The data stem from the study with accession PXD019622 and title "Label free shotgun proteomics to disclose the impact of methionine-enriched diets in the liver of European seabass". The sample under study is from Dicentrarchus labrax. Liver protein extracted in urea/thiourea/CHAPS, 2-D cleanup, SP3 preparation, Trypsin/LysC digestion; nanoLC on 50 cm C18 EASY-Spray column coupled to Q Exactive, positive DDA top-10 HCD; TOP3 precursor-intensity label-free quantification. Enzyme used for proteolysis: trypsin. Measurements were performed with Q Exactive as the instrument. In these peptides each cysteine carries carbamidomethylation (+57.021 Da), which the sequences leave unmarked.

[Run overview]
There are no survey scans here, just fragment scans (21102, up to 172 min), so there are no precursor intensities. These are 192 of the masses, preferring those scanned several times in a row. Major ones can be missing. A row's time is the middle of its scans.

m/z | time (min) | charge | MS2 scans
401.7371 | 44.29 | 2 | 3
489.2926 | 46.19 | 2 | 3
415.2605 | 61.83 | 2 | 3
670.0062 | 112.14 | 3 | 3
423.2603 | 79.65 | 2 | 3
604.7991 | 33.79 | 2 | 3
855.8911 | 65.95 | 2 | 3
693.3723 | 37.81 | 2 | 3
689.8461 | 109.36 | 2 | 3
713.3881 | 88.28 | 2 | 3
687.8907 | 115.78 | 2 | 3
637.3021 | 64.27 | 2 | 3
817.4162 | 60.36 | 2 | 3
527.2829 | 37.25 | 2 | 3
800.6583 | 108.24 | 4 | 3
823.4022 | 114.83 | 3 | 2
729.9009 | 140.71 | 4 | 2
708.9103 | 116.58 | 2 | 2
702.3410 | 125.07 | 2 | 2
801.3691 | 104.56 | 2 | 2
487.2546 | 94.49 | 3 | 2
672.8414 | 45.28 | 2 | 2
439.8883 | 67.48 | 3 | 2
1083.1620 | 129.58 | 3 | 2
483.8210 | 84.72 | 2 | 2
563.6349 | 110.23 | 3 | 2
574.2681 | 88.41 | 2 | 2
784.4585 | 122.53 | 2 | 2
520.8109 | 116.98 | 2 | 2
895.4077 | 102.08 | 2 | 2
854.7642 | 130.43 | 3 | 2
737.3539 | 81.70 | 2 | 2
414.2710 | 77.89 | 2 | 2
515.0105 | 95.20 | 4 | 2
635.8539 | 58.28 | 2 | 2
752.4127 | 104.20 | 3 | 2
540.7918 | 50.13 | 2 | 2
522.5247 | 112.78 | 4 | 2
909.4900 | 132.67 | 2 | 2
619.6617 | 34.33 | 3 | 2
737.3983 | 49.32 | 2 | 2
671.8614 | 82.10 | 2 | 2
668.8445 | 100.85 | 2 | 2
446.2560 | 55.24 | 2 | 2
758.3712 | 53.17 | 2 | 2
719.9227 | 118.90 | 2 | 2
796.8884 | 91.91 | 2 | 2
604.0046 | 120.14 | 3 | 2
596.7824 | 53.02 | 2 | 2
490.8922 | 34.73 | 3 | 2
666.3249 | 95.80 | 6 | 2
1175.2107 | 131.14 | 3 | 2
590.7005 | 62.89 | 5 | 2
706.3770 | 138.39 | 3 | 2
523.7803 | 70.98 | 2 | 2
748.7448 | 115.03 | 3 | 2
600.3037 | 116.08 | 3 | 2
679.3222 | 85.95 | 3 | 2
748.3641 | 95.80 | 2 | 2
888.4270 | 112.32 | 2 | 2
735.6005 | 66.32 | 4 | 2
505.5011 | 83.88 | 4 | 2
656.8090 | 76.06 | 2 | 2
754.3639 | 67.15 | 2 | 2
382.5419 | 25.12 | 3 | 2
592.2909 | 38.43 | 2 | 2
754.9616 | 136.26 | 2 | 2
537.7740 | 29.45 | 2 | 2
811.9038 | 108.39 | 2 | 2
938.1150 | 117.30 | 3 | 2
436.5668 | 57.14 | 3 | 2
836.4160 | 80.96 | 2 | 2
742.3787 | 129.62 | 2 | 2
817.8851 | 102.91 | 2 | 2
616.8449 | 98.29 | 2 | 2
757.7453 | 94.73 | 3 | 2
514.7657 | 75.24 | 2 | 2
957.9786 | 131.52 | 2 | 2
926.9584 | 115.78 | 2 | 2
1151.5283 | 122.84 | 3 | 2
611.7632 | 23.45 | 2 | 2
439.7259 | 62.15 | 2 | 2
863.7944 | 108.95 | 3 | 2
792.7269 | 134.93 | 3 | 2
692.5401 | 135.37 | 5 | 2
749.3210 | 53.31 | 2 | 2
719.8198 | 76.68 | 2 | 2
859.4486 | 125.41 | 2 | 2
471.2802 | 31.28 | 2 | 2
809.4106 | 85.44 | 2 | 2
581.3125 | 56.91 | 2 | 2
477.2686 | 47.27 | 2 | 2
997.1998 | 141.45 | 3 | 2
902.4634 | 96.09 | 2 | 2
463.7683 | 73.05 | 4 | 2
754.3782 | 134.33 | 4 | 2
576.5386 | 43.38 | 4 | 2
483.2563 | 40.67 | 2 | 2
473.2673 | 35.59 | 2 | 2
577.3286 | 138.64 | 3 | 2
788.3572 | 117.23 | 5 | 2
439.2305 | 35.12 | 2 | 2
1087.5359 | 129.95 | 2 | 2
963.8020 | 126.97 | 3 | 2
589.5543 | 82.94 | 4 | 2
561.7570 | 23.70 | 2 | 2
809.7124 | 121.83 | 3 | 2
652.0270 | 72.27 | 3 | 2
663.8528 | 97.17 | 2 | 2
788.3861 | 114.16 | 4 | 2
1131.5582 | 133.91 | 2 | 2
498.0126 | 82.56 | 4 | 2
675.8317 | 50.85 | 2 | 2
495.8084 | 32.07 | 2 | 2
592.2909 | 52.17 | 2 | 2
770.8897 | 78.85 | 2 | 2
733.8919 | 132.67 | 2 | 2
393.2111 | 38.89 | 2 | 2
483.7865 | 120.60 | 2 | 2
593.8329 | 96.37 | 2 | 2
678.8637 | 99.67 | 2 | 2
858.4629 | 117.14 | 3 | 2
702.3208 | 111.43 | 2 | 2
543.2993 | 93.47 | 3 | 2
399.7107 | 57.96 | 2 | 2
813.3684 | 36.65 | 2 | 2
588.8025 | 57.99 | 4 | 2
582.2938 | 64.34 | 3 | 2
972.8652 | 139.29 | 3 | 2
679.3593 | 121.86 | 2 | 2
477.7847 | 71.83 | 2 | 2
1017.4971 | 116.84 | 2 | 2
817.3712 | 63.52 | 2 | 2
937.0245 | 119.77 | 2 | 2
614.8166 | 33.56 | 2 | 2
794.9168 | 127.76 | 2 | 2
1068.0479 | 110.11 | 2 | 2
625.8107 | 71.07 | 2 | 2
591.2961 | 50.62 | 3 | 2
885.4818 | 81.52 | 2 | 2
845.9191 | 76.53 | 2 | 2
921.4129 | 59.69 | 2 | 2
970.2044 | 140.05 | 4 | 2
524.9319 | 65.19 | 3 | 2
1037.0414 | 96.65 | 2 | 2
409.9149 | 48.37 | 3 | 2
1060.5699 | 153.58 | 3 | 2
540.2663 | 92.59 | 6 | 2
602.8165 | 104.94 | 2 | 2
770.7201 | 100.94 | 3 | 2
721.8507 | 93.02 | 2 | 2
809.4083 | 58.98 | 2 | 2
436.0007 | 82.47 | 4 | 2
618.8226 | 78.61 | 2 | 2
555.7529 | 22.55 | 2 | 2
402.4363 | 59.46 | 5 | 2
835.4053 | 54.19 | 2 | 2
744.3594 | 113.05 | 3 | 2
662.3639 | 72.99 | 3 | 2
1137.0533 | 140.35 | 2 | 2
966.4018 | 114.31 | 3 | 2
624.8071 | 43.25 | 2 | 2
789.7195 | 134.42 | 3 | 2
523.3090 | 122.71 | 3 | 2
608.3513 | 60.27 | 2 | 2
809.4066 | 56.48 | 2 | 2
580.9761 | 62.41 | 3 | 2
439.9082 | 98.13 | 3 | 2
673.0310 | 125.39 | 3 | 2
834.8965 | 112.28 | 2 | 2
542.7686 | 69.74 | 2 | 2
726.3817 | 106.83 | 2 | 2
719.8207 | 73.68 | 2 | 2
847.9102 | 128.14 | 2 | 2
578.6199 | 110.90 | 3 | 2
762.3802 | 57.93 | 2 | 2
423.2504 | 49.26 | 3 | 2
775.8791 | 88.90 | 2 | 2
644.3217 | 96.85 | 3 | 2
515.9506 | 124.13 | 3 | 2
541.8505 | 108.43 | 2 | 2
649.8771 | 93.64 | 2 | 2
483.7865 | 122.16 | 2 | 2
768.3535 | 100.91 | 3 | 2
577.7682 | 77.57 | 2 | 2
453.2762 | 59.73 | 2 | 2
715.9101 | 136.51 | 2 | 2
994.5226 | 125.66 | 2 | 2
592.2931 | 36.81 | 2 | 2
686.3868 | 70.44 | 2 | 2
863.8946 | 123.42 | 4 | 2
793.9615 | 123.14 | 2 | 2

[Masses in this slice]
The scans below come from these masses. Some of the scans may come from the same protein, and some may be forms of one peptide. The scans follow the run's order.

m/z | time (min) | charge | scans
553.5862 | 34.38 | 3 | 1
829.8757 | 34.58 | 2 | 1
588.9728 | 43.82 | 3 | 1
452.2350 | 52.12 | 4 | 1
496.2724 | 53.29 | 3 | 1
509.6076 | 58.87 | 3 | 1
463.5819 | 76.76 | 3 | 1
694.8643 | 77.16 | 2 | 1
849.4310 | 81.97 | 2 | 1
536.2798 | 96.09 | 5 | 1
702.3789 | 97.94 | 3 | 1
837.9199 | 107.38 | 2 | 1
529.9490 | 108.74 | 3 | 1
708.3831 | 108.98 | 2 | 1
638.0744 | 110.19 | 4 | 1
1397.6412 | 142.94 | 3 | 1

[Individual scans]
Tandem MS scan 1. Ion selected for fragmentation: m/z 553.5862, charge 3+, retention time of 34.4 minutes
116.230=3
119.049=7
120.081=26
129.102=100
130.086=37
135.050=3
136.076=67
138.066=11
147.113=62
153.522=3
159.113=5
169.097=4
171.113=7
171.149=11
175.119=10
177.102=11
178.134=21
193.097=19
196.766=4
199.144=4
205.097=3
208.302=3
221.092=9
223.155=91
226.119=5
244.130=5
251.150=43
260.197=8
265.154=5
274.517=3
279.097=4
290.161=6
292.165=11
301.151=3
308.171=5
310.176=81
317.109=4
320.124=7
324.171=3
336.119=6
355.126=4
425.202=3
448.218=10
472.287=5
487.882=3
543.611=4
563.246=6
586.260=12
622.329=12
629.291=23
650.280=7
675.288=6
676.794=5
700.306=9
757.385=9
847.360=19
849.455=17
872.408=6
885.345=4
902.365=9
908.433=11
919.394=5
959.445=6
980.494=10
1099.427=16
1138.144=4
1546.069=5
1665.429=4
Peak identities: 120.081 [imm(F)], 129.102 [y1-H2O], 130.086 [y1-NH3], 136.076 [imm(Y)], 147.113 [y1], 171.113 [internal IG], 177.102 [internal GF-CO], 193.097 [internal GY-CO], 205.097 [internal GF], 221.092 [internal GY], 223.155 [a2], 244.130 [internal DK], 251.150 [b2], 279.097 [internal YD], 290.161 [b3-H2O], 292.165 [y2-H2O], 301.151 [internal DKG], 308.171 [b3], 310.176 [y2], 317.109 [internal DNS], 320.124 [internal GFD], 336.119 [internal GYD], 425.202 [y3], 448.218 [internal DKGF], 586.260 [b5], 629.291 [y5], 675.288 [b12++], 700.306 [b6], 757.385 [y6], 872.408 [y7], 885.345 [b8-NH3], 902.365 [b8], 959.445 [y8]
Best match: HIGYDNSDKGFDYK
Confidence: very high
Source protein: S-adenosylmethionine synthase (mat1a, A0A8C4D990)

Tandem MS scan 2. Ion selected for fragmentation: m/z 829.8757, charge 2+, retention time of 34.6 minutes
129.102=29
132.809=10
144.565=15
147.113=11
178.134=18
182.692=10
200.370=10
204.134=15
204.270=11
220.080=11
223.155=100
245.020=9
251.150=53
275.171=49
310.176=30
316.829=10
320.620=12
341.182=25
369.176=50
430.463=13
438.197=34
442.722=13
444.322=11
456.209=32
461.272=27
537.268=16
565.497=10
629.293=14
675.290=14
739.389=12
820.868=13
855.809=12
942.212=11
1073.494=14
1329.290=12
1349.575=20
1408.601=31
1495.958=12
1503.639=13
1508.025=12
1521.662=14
Same neutral mass as scan 1, at another charge and at about the same time. Recurring here: scan 1's b2, b12++, y1, y2 and y5.
Peak identities: 129.102 [y1-H2O], 147.113 [y1], 223.155 [a2], 251.150 [b2], 310.176 [y2], 629.293 [y5], 675.290 [b12++], 820.868 [precursor-H2O++], 1073.494 [y9], 1349.575 [b12], 1408.601 [y12]
Best match: HIGYDNSDKGFDYK
Confidence: high
Source protein: S-adenosylmethionine synthase (mat1a, A0A8C4D990)

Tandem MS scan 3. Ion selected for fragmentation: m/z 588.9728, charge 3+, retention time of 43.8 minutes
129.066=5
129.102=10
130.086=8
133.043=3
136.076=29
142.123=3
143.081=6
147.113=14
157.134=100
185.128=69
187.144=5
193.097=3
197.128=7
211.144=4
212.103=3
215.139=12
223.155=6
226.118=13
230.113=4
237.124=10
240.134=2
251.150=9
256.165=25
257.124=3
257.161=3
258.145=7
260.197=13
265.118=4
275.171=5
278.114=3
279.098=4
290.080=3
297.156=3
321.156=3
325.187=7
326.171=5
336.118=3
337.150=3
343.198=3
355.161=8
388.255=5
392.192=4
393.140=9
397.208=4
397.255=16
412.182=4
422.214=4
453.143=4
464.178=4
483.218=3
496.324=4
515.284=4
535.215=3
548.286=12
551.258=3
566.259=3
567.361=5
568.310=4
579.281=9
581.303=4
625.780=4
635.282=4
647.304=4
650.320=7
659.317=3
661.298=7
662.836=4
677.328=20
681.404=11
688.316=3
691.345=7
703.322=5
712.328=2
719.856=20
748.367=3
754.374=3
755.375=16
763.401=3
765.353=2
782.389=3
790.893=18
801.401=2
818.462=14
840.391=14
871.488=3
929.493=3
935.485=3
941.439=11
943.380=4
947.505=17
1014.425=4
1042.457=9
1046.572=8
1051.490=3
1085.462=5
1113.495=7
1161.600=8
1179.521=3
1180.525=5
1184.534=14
Peak identities: 129.066 [internal AG], 129.102 [y1-H2O], 130.086 [y1-NH3], 136.076 [imm(Y)], 143.081 [internal AA], 147.113 [y1], 157.134 [a2], 185.128 [b2], 223.155 [internal HI-CO], 251.150 [internal HI], 256.165 [b3], 257.124 [internal AAGG], 260.197 [y2], 278.114 [internal GGY], 279.098 [internal YD], 336.118 [internal GYD], 393.140 [internal GGYD], 397.255 [y3], 422.214 [internal HNAV], 496.324 [y4], 567.361 [y5], 581.303 [y10++], 662.836 [y11++], 681.404 [y6], 691.345 [y12++], 719.856 [y13++], 755.375 [y14++], 790.893 [y15++], 818.462 [y7], 929.493 [y8-H2O], 947.505 [y8], 1046.572 [y9], 1161.600 [y10]
Best match: ALAAGGYDVEHNAVHIK
Confidence: very high
Source protein: H15 domain-containing protein (A0A8P4G9L9)
Probably mixed in: ITQPQEGATYECIQK, charge 3, m/z 589.29; its peaks: 215.139 [b2], 275.171 [y2], 343.198 [b3], 388.255 [y3], 548.286 [y4], 568.310 [b5], 677.328 [y5], 754.374 [b7], 840.391 [y6], 941.439 [y7]

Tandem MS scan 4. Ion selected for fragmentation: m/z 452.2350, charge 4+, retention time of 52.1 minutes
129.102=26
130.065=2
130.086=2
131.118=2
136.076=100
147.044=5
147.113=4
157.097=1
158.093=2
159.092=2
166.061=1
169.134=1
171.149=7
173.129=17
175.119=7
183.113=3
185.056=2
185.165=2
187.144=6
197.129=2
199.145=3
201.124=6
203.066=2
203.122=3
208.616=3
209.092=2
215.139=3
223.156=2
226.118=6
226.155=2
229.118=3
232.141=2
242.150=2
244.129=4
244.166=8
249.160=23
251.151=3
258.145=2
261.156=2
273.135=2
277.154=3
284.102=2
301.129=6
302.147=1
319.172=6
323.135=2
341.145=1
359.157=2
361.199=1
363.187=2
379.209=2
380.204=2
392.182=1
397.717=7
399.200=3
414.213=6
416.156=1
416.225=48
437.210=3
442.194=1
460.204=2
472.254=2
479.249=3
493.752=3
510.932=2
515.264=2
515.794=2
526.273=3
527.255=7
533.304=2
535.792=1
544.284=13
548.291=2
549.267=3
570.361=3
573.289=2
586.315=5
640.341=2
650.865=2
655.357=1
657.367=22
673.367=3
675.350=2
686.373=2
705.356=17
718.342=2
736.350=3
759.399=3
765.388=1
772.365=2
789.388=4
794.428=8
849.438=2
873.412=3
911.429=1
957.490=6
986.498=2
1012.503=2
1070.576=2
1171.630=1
Peak identities: 136.076 [imm(Y)], 158.093 [y1-NH3], 175.119 [y1], 187.144 [internal TI-CO], 197.129 [internal TI-H2O], 201.124 [internal LD-CO], 208.616 [y4++], 215.139 [internal TI], 223.156 [internal HL-CO], 226.118 [internal QP], 229.118 [internal LD], 232.141 [y2], 242.150 [internal LQ], 244.129 [internal DK], 249.160 [a2], 251.151 [internal HL], 273.135 [internal YH-CO], 277.154 [b2], 301.129 [internal YH], 302.147 [y3-NH3], 319.172 [y3], 359.157 [internal DDK], 379.209 [internal HLQ], 392.182 [b3], 397.717 [y7++], 399.200 [y4-NH3], 414.213 [internal IYH], 416.225 [y4], 460.204 [internal DDKT], 472.254 [y12+++], 479.249 [y8++], 515.264 [internal TIYH], 526.273 [y5-H2O], 527.255 [y5-NH3], 535.792 [y9++], 544.284 [y5], 548.291 [y14+++], 586.315 [y10++], 640.341 [y6-NH3], 657.367 [y6], 718.342 [b6-H2O], 736.350 [b6], 765.388 [y13++], 794.428 [y7], 849.438 [b7], 957.490 [y8], 1012.503 [b8], 1070.576 [y9], 1171.630 [y10]
Best match: YLDDKTIYHLQPSGR
Confidence: very high
Source protein: S-adenosylmethionine synthase (mat1a, A0A8C4D990)

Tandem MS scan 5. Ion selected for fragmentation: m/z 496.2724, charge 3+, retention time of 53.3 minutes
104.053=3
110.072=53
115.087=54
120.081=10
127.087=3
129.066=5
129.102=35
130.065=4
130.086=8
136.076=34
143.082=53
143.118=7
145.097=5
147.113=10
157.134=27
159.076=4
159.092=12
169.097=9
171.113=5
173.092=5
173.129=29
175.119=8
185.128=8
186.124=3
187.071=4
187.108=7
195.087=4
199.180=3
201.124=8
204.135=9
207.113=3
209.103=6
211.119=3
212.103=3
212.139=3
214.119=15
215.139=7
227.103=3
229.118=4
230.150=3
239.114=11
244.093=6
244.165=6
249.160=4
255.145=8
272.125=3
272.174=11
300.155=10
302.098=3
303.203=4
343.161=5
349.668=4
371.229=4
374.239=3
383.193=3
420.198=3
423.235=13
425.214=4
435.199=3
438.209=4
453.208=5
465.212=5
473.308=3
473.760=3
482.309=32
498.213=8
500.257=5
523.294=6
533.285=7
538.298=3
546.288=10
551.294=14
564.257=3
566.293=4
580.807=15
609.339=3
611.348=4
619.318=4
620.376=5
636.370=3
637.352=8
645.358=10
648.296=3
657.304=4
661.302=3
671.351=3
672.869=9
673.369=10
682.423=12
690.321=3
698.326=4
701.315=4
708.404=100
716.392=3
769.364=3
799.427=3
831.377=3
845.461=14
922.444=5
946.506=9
Peak identities: 110.072 [imm(H)], 115.087 [a2], 143.082 [b2], 157.134 [internal AL-CO], 173.129 [internal VT-CO], 175.119 [y1], 185.128 [internal AL], 186.124 [a3], 201.124 [internal VT], 211.119 [internal TH-CO], 214.119 [b3], 227.103 [internal PE], 229.118 [internal LD], 239.114 [internal TH], 255.145 [y2-NH3], 272.174 [y2], 300.155 [internal ALD], 423.235 [y7++], 453.208 [internal DVTH], 465.212 [internal THPE], 473.760 [y8++], 482.309 [y4], 523.294 [y9++], 580.807 [y10++], 611.348 [y5], 637.352 [y11++], 672.869 [y12++], 673.369 [y12++ isotope], 708.404 [y6], 845.461 [y7], 946.506 [y8]
Best match: AAALDVTHPEPLPR
Confidence: very high
Source protein: Glyoxylate reductase/hydroxypyruvate reductase (zgc:136493, A0A8C4DKH2)

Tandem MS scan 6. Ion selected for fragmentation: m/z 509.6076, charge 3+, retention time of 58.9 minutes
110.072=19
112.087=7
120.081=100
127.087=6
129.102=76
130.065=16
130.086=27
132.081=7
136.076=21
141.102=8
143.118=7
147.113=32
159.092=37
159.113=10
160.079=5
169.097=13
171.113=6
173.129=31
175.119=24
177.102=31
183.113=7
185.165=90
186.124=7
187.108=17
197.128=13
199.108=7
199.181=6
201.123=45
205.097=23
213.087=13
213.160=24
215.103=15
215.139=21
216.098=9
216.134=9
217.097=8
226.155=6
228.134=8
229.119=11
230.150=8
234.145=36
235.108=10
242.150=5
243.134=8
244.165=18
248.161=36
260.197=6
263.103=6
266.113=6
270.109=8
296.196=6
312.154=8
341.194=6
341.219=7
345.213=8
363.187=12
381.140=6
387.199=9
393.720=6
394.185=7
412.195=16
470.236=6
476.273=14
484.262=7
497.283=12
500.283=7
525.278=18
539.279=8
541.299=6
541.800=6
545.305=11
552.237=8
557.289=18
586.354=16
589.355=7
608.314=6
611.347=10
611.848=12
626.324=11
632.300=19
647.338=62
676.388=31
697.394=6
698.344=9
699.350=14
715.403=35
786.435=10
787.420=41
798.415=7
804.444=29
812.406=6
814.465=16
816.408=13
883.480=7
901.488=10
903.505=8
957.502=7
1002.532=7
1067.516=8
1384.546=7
Peak identities: 112.087 [imm(R-NH3)], 129.102 [y1-H2O], 130.086 [y1-NH3], 147.113 [y1], 159.092 [imm(W)], 215.103 [y4-NH3++], 216.134 [y2-H2O], 234.145 [y2], 394.185 [b4-H2O], 412.195 [b4], 497.283 [a5], 525.278 [b5], 541.299 [b9++], 541.800 [b9++ isotope], 608.314 [b6-H2O], 626.324 [b6], 647.338 [b11++], 697.394 [y6-H2O], 715.403 [y6], 812.406 [b7], 883.480 [y7-H2O], 901.488 [y7], 1002.532 [y8]
Best match: RN(-17.03)GTITWLRPDSK
Confidence: moderate
Source protein: S-adenosylmethionine synthase (mat1a, A0A8C4D990), if the peptide is right

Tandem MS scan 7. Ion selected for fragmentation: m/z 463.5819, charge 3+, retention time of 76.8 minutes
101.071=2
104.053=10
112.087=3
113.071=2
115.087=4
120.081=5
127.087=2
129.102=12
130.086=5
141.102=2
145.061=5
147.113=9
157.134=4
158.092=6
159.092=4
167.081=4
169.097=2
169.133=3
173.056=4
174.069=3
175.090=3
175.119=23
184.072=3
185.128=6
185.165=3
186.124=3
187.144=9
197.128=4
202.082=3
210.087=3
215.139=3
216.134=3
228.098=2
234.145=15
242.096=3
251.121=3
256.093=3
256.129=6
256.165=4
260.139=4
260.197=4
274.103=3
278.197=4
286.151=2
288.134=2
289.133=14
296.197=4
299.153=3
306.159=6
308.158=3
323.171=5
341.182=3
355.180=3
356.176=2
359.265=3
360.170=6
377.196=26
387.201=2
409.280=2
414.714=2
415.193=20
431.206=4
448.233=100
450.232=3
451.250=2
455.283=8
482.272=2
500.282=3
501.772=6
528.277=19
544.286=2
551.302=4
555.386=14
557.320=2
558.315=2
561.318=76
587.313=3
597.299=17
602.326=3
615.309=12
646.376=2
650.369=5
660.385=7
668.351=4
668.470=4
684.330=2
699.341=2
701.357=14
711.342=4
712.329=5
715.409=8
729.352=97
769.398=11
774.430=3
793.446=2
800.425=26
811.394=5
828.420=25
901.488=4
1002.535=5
Peak identities: 112.087 [imm(R-NH3)], 129.102 [y1-H2O], 130.086 [y1-NH3], 145.061 [a2], 147.113 [y1], 159.092 [imm(W)], 173.056 [b2], 175.090 [y3++], 216.134 [y2-H2O], 234.145 [y2], 256.093 [b3-H2O], 274.103 [b3], 451.250 [y7++], 501.772 [y8++], 558.315 [y9++], 602.326 [y5], 715.409 [y6], 901.488 [y7], 1002.535 [y8]
Best match: N(+0.98)GTITWLRPDSK
Confidence: high
Source protein: S-adenosylmethionine synthase (mat1a, A0A8C4D990)

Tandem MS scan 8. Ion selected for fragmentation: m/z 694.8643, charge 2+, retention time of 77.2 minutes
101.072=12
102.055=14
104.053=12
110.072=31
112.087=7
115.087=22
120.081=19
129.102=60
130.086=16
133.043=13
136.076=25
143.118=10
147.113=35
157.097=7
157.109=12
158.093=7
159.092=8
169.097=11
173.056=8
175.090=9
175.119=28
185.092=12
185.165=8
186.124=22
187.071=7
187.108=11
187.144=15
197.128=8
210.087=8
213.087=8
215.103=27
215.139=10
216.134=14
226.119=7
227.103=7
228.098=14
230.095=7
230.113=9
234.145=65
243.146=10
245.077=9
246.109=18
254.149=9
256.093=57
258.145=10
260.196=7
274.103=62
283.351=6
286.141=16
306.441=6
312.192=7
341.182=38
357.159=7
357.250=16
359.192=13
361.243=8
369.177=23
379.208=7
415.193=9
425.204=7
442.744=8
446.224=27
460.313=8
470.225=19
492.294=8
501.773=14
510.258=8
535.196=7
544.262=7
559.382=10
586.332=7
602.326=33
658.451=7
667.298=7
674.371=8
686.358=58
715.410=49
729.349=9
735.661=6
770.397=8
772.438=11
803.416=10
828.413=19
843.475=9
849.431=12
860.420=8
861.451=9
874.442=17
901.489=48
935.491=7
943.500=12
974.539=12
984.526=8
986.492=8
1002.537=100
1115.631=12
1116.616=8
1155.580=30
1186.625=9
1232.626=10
The same neutral mass as scan 7, in a different charge state and at about the same time. Recurring here: scan 7's b3, y1, y2, y5, y6, y7, y8 and y8++.
Peak identities: 112.087 [imm(R-NH3)], 129.102 [y1-H2O], 130.086 [y1-NH3], 147.113 [y1], 159.092 [imm(W)], 173.056 [b2], 185.092 [internal PD-CO], 187.144 [internal TI-CO], 197.128 [internal TI-H2O], 213.087 [internal PD], 215.139 [internal TI], 216.134 [y2-H2O], 234.145 [y2], 246.109 [a3], 256.093 [b3-H2O], 274.103 [b3], 369.177 [b4-H2O], 446.224 [y4], 470.225 [b5-H2O], 501.773 [y8++], 602.326 [y5], 715.410 [y6], 901.489 [y7], 943.500 [b8], 984.526 [y8-H2O], 1002.537 [y8], 1115.631 [y9], 1155.580 [b10]
Best match: N(+0.98)GTITWLRPDSK
Confidence: very high
Source protein: S-adenosylmethionine synthase (mat1a, A0A8C4D990)

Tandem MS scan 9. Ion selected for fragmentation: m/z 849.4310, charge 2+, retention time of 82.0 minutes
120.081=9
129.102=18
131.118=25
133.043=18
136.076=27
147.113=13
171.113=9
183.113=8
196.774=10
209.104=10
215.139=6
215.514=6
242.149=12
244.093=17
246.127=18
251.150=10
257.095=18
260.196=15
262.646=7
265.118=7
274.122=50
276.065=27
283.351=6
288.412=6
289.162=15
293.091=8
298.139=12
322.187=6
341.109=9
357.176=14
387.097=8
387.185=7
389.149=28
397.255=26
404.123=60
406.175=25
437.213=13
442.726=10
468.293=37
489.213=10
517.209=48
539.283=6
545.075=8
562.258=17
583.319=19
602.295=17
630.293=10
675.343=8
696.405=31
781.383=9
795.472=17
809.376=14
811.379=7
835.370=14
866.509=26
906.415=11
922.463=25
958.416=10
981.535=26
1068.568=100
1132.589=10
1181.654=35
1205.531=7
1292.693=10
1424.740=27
Peak identities: 129.102 [y1-H2O], 133.043 [imm(C(cam))], 147.113 [y1], 171.113 [internal AV], 209.104 [internal AH], 242.149 [internal QI], 244.093 [internal DQ], 246.127 [a2], 251.150 [internal HL], 260.196 [y2], 274.122 [b2], 276.065 [internal CD], 322.187 [internal AHL], 357.176 [internal DQI], 387.185 [internal ISDA], 389.149 [b3], 397.255 [y3], 404.123 [internal CDQ], 437.213 [internal LDAH], 468.293 [y4], 489.213 [a4], 517.209 [b4], 583.319 [y5], 602.295 [a5], 630.293 [b5], 696.405 [y6], 795.472 [y7], 866.509 [y8], 981.535 [y9], 1068.568 [y10], 1181.654 [y11], 1292.693 [y12-NH3], 1424.740 [y13]
Best match: ICDQISDAVLDAHLK
Confidence: very high
Source protein: S-adenosylmethionine synthase (mat1a, A0A8C4D990)

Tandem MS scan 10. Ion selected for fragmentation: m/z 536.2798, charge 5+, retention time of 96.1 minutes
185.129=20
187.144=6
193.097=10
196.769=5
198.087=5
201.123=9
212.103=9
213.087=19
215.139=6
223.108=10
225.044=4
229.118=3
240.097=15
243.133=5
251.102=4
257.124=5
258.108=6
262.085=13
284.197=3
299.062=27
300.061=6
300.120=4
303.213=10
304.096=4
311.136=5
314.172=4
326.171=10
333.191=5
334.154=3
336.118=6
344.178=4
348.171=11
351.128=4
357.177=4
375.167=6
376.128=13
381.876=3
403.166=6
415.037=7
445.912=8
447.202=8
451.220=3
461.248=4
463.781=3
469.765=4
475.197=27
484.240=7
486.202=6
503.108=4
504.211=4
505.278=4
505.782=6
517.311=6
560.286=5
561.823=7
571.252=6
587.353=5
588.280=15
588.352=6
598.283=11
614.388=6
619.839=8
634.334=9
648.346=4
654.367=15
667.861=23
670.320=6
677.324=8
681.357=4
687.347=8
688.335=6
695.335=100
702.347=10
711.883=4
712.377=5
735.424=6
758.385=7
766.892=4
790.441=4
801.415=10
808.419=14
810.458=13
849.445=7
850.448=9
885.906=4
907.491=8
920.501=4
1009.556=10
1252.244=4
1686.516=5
Peak identities: 257.124 [internal AQG], 262.085 [b2], 284.197 [internal LVA], 300.120 [internal SPD], 303.213 [y2], 314.172 [internal ALE], 326.171 [internal PDI], 376.128 [b3], 447.202 [a4], 461.248 [y8-NH3++], 469.765 [y8++], 475.197 [b4], 505.278 [y9++], 517.311 [y4], 560.286 [a5], 561.823 [y10++], 571.252 [b5-NH3], 588.280 [b5], 654.367 [y5], 667.861 [y12++], 670.320 [b6-NH3], 687.347 [b6], 735.424 [y6-H2O], 758.385 [b7], 766.892 [y14-NH3++], 810.458 [y7], 920.501 [y8-H2O], 1009.556 [y9]
Best match: TCNVLVALEQQSPDIAQGVHVDRK
Confidence: very high
Source protein: S-adenosylmethionine synthase (mat1a, A0A8C4D990)

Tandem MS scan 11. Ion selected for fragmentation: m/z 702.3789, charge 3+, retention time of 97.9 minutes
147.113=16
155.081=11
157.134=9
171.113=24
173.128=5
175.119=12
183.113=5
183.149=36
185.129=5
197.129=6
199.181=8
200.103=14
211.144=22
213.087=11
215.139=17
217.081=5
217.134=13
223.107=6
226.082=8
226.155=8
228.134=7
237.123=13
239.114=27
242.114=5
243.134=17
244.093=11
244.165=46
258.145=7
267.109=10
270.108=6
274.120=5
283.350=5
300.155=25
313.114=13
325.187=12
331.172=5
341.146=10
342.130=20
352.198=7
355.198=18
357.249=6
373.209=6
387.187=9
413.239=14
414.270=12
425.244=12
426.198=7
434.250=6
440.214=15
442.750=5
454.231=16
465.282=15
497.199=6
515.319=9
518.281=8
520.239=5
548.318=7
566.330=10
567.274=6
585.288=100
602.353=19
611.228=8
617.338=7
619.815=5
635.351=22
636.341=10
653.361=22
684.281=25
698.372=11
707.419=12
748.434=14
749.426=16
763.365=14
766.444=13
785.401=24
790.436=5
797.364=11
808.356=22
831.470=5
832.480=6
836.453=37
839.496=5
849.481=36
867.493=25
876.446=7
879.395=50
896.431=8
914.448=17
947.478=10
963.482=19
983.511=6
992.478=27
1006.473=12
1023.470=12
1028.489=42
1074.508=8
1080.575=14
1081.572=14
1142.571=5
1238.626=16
Peak identities: 147.113 [y1], 226.155 [y2-H2O], 239.114 [b2], 244.165 [y2], 325.187 [internal PLN], 342.130 [internal PDE], 352.198 [b3], 355.198 [y3-H2O], 373.209 [y3], 425.244 [b8-H2O++], 434.250 [b8++], 454.231 [internal PLNE], 465.282 [b4], 548.318 [b5-H2O], 566.330 [b5], 567.274 [y5-H2O], 585.288 [y5], 619.815 [y11++], 635.351 [b6-H2O], 653.361 [b6], 698.372 [y6], 748.434 [b7-H2O], 766.444 [b7], 785.401 [y7], 839.496 [a8], 849.481 [b8-H2O], 867.493 [b8], 896.431 [y8-H2O], 914.448 [y8], 1028.489 [y9], 1238.626 [y11]
Best match: HTLLTSLTPLNESIPDEPK
Confidence: very high
Source protein: Fatty acid hydroxylase domain-containing protein (faxdc2, A0A8P4KCP9)
Probably mixed in: GAALDVHETEPFSFSTGPLK, charge 3, m/z 701.68; its peaks: 200.103 [b3], 357.249 [y3], 414.270 [y4], 515.319 [y5], 602.353 [y6], 836.453 [y8], 1023.470 [b10], 1080.575 [y10]

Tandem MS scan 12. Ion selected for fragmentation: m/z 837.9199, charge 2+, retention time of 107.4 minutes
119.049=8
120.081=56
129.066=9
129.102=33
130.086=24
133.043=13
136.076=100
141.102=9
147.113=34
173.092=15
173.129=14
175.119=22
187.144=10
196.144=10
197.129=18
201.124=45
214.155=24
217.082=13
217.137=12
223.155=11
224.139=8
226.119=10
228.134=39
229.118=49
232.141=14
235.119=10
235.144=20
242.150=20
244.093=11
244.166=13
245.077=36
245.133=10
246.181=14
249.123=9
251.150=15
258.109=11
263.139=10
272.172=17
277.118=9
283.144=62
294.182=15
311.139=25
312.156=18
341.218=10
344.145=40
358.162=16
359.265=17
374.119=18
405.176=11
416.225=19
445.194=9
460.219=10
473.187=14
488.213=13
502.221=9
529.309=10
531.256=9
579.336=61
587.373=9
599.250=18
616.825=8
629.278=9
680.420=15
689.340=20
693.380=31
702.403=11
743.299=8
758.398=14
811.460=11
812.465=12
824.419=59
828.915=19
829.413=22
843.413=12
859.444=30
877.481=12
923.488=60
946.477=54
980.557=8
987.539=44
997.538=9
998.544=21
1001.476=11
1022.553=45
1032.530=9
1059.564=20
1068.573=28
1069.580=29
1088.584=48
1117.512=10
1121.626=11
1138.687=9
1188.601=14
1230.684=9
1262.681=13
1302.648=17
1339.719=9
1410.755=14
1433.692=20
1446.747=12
Peak identities: 133.043 [imm(C(cam))], 175.119 [y1], 214.155 [a2], 224.139 [b2-H2O], 242.150 [b2], 272.172 [y2], 416.225 [y4], 529.309 [y5], 599.250 [b5-NH3], 689.340 [y6], 828.915 [precursor-H2O++], 829.413 [precursor-NH3++], 859.444 [y8], 946.477 [y9], 1059.564 [y10], 1188.601 [y11], 1302.648 [y12], 1433.692 [y13]
Best match: QLMNELSGLCLGSPR
Confidence: very high
Source protein: N-acetylneuraminate lyase (npl, A0A8C4FB75)

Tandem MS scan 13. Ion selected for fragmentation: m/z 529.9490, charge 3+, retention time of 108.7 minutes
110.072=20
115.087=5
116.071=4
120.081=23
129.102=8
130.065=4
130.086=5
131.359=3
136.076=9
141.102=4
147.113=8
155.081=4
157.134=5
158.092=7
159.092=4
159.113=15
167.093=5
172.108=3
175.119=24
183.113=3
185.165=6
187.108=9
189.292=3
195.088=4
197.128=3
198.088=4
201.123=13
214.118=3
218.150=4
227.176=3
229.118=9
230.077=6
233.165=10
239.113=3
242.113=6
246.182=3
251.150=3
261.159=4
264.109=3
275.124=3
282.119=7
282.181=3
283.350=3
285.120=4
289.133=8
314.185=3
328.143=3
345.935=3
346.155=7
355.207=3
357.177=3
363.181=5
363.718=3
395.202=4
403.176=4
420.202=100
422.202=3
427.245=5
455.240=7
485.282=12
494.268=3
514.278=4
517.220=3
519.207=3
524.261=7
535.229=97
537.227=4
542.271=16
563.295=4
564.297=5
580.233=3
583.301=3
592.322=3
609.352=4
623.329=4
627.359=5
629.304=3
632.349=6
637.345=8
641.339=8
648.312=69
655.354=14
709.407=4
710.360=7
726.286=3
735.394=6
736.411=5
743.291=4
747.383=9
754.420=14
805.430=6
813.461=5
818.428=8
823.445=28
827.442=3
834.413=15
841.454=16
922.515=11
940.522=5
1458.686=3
Peak identities: 110.072 [imm(H)], 120.081 [imm(F)], 158.092 [y1-NH3], 159.113 [internal VS-CO], 167.093 [internal GH-CO], 175.119 [y1], 183.113 [internal SL-H2O], 187.108 [internal VS], 195.088 [internal GH], 201.123 [internal SL], 229.118 [internal LD], 230.077 [internal DGG], 233.165 [a2], 261.159 [b2], 264.109 [internal GHS-H2O], 282.119 [internal GHS], 289.133 [y2-NH3], 346.155 [y3-NH3], 363.181 [y3], 395.202 [internal GHSL], 403.176 [y4-NH3], 420.202 [y4], 427.245 [a4], 455.240 [b4], 514.278 [a5], 517.220 [y5-H2O], 524.261 [b5-H2O], 535.229 [y5], 542.271 [b5], 627.359 [a6], 637.345 [b6-H2O], 648.312 [y6], 655.354 [b6], 736.411 [b7-H2O], 747.383 [y7], 754.420 [b7], 813.461 [a8], 823.445 [b8-H2O], 834.413 [y8], 841.454 [b8], 922.515 [b9-H2O], 940.522 [b9]
Best match: LFGHSLVSVLDGGMR
Confidence: very high
Source protein: Sulfurtransferase (A0A8C4DVB8)

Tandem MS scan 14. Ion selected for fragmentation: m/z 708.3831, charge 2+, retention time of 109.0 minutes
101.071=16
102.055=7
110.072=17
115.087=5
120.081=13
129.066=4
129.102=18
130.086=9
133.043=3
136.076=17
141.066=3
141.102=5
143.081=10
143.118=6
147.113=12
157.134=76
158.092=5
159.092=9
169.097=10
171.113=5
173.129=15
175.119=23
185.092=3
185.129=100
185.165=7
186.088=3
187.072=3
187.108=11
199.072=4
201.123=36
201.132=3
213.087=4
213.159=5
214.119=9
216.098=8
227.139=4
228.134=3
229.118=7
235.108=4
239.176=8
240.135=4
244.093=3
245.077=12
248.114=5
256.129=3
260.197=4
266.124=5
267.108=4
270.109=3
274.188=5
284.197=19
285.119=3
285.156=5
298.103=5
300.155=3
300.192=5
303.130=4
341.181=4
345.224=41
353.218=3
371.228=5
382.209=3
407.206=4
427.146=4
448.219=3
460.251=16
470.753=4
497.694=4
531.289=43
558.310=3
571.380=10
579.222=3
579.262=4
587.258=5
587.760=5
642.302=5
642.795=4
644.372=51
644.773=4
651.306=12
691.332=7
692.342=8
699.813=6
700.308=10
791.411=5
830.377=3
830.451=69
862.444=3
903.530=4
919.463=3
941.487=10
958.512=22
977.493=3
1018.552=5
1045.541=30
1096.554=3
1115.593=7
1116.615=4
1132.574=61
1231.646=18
Peak identities: 101.071 [imm(Q)], 143.118 [internal AV-CO], 157.134 [a2], 158.092 [y1-NH3], 159.092 [imm(W)], 169.097 [internal VS-H2O], 171.113 [internal AV], 175.119 [y1], 185.129 [b2], 185.165 [internal LV-CO], 187.072 [internal AD], 187.108 [internal VS], 213.159 [internal LV], 216.098 [internal SQ], 274.188 [y2], 284.197 [b3], 285.119 [internal SSQ-H2O], 300.155 [internal LAD], 300.192 [internal LVS], 303.130 [internal SSQ], 345.224 [y3], 353.218 [b4-H2O], 371.228 [b4], 460.251 [y4], 470.753 [y8-H2O++], 531.289 [y5], 644.372 [y6], 830.451 [y7], 941.487 [y8-NH3], 958.512 [y8], 1045.541 [y9], 1132.574 [y10], 1231.646 [y11]
Best match: ALVSSQWLADAVR
Confidence: very high
Source protein: Sulfurtransferase (A0A8C4DVB8)

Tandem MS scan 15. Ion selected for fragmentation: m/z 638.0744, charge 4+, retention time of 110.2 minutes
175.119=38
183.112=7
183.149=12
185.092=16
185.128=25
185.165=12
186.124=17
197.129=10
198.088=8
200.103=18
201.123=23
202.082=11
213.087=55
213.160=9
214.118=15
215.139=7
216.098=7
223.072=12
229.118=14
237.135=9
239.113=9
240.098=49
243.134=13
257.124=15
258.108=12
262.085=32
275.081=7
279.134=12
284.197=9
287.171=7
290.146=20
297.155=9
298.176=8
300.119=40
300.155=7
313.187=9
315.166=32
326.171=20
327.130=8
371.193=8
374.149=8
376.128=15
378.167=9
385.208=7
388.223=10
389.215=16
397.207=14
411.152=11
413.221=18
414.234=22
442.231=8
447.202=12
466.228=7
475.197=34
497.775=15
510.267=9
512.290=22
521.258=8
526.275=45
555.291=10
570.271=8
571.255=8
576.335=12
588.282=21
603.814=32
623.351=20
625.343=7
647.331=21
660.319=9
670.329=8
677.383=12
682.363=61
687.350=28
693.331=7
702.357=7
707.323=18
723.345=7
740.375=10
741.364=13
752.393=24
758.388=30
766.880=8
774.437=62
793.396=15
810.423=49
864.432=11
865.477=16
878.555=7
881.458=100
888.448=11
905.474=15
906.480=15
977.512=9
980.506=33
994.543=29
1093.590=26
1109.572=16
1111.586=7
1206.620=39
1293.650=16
Against scan 10, the neutral mass is about 128.09 Da lighter. The peaks in common include scan 10's b2, b3, b4, b5, b6 and b7. Moved by the same mass: that scan's y2 to 175.119 (y1 here), y4 to 389.215 (y3 here), y5 to 526.275 (y4 here), y7 to 682.363 (y6 here), y9 to 881.458 (y8 here).
Peak identities: 175.119 [y1], 185.092 [internal SP], 185.128 [internal AL], 185.165 [internal VL-CO], 186.124 [internal NV-CO], 198.088 [internal QS-H2O], 200.103 [internal AQ], 201.123 [internal DI-CO], 213.087 [internal PD], 213.160 [internal VL], 214.118 [internal NV], 215.139 [internal LE-CO], 216.098 [internal QS], 229.118 [internal DI], 237.135 [internal VH], 240.098 [internal EQ-H2O], 243.134 [internal LE], 257.124 [internal QQ], 258.108 [internal EQ], 262.085 [b2], 275.081 [internal CN], 284.197 [internal LVA], 290.146 [y2], 300.119 [internal SPD], 300.155 [internal DIA], 313.187 [internal IAQ], 326.171 [internal PDI], 371.193 [internal LEQ], 374.149 [internal CNV], 376.128 [b3], 389.215 [y3], 397.207 [internal PDIA], 442.231 [internal ALEQ], 447.202 [a4], 475.197 [b4], 497.775 [y9++], 526.275 [y4], 555.291 [y10++], 570.271 [b5-H2O], 571.255 [b5-NH3], 588.282 [b5], 603.814 [y11++], 625.343 [y5], 647.331 [y12++], 670.329 [b6-NH3], 682.363 [y6], 687.350 [b6], 702.357 [y13-H2O++], 740.375 [b7-H2O], 741.364 [b7-NH3], 758.388 [b7], 766.880 [y14-NH3++], 793.396 [y7-NH3], 810.423 [y7], 864.432 [y8-NH3], 881.458 [y8], 977.512 [y9-NH3], 994.543 [y9], 1109.572 [y10], 1206.620 [y11], 1293.650 [y12]
Best match: TCNVLVALEQQSPDIAQGVHVDR
Confidence: very high
Source protein: S-adenosylmethionine synthase (mat1a, A0A8C4D990)

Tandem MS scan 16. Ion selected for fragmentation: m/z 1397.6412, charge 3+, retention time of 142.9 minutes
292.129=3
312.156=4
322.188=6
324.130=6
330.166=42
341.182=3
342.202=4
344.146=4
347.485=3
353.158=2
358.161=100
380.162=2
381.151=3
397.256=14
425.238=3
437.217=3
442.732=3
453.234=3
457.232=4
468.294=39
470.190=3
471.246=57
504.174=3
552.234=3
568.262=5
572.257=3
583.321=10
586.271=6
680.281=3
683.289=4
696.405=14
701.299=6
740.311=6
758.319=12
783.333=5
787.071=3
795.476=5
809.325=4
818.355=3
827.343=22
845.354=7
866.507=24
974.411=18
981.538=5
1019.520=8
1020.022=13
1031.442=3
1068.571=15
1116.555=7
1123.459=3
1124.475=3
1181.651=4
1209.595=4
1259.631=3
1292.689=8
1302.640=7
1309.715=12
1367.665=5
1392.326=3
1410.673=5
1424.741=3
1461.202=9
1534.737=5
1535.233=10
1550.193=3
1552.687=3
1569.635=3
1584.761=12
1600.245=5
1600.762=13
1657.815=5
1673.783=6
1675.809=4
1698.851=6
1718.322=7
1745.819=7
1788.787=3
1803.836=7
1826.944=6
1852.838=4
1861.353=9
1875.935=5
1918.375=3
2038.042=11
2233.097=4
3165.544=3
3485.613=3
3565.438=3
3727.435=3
Against scan 9, the neutral mass is about 2493.05 Da heavier. Recurring here: that scan's y5, y6, y7, y8, y9, y10, y11 and y13.
Peak identities: 292.129 [internal GSF], 322.188 [internal AHL], 324.130 [internal EGH], 330.166 [a3], 341.182 [internal PDK], 342.202 [internal DLL], 344.146 [internal LDD], 358.161 [b3], 380.162 [internal MFT], 381.151 [internal GEGH], 397.256 [y3], 437.217 [internal LDAH], 453.234 [b4-H2O], 457.232 [internal DLLD], 468.294 [y4], 471.246 [b4], 568.262 [b5-H2O], 583.321 [y5], 586.271 [b5], 683.289 [b6-H2O], 696.405 [y6], 701.299 [b6], 740.311 [b7-H2O], 758.319 [b7], 795.476 [y7], 827.343 [b8-H2O], 845.354 [b8], 866.507 [y8], 974.411 [b9-H2O], 981.538 [y9], 1019.520 [y18++], 1020.022 [y18++ isotope], 1068.571 [y10], 1116.555 [y20++], 1123.459 [b10], 1181.651 [y11], 1209.595 [y22++], 1292.689 [y12-NH3], 1302.640 [y24++], 1309.715 [y12], 1410.673 [y26++], 1424.741 [y13], 1461.202 [y27++], 1534.737 [y28++], 1535.233 [y28++ isotope], 1569.635 [b14-H2O], 1584.761 [y14], 1600.245 [y29++], 1673.783 [y30++], 1745.819 [y32++], 2038.042 [y18]
Best match: (+42.01)-SDLLDDGSFMFTSESVGEGHPDKICDQISDAVLDAHLK
Confidence: very high
Source protein: S-adenosylmethionine synthase (mat1a, A0A8C4D990)

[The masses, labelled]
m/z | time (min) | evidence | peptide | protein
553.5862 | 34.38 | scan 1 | HIGYDNSDKGFDYK | mat1a
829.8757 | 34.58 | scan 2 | HIGYDNSDKGFDYK | mat1a
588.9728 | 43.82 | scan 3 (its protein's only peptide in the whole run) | ALAAGGYDVEHNAVHIK | H15 domain-containing protein (A0A8P4G9L9) (rests on one peptide)
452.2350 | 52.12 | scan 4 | YLDDKTIYHLQPSGR | mat1a
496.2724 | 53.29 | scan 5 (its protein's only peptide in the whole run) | AAALDVTHPEPLPR | Glyoxylate reductase/hydroxypyruvate reductase (A0A8C4DKH2) (rests on one peptide)
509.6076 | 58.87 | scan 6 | RN(-17.03)GTITWLRPDSK (uncertain) | mat1a, if the peptide is right
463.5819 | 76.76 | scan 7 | N(+0.98)GTITWLRPDSK | mat1a
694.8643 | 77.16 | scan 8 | N(+0.98)GTITWLRPDSK | mat1a
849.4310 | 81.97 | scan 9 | ICDQISDAVLDAHLK | mat1a
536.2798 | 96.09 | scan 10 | TCNVLVALEQQSPDIAQGVHVDRK | mat1a
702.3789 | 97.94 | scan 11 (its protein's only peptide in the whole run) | HTLLTSLTPLNESIPDEPK | faxdc2 (rests on one peptide)
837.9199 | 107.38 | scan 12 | QLMNELSGLCLGSPR | npl
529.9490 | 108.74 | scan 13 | LFGHSLVSVLDGGMR | Sulfurtransferase (A0A8C4DVB8)
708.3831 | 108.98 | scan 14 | ALVSSQWLADAVR | Sulfurtransferase (A0A8C4DVB8)
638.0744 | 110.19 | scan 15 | TCNVLVALEQQSPDIAQGVHVDR | mat1a
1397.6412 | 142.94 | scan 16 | (+42.01)-SDLLDDGSFMFTSESVGEGHPDKICDQISDAVLDAHLK | mat1a

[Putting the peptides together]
- Scans 1, 2, 4, 7, 8, 9, 10, 15 and 16: 7 peptides of S-adenosylmethionine synthase (mat1a, A0A8C4D990). These scans cover residues 2-39, 81-118, 162-173 and 227-241 of its 387 residues. Scan 6 may belong here too.
- Scans 13 and 14: 2 peptides of Sulfurtransferase (A0A8C4DVB8). These scans cover residues 36-48 and 146-160 of its 324 residues.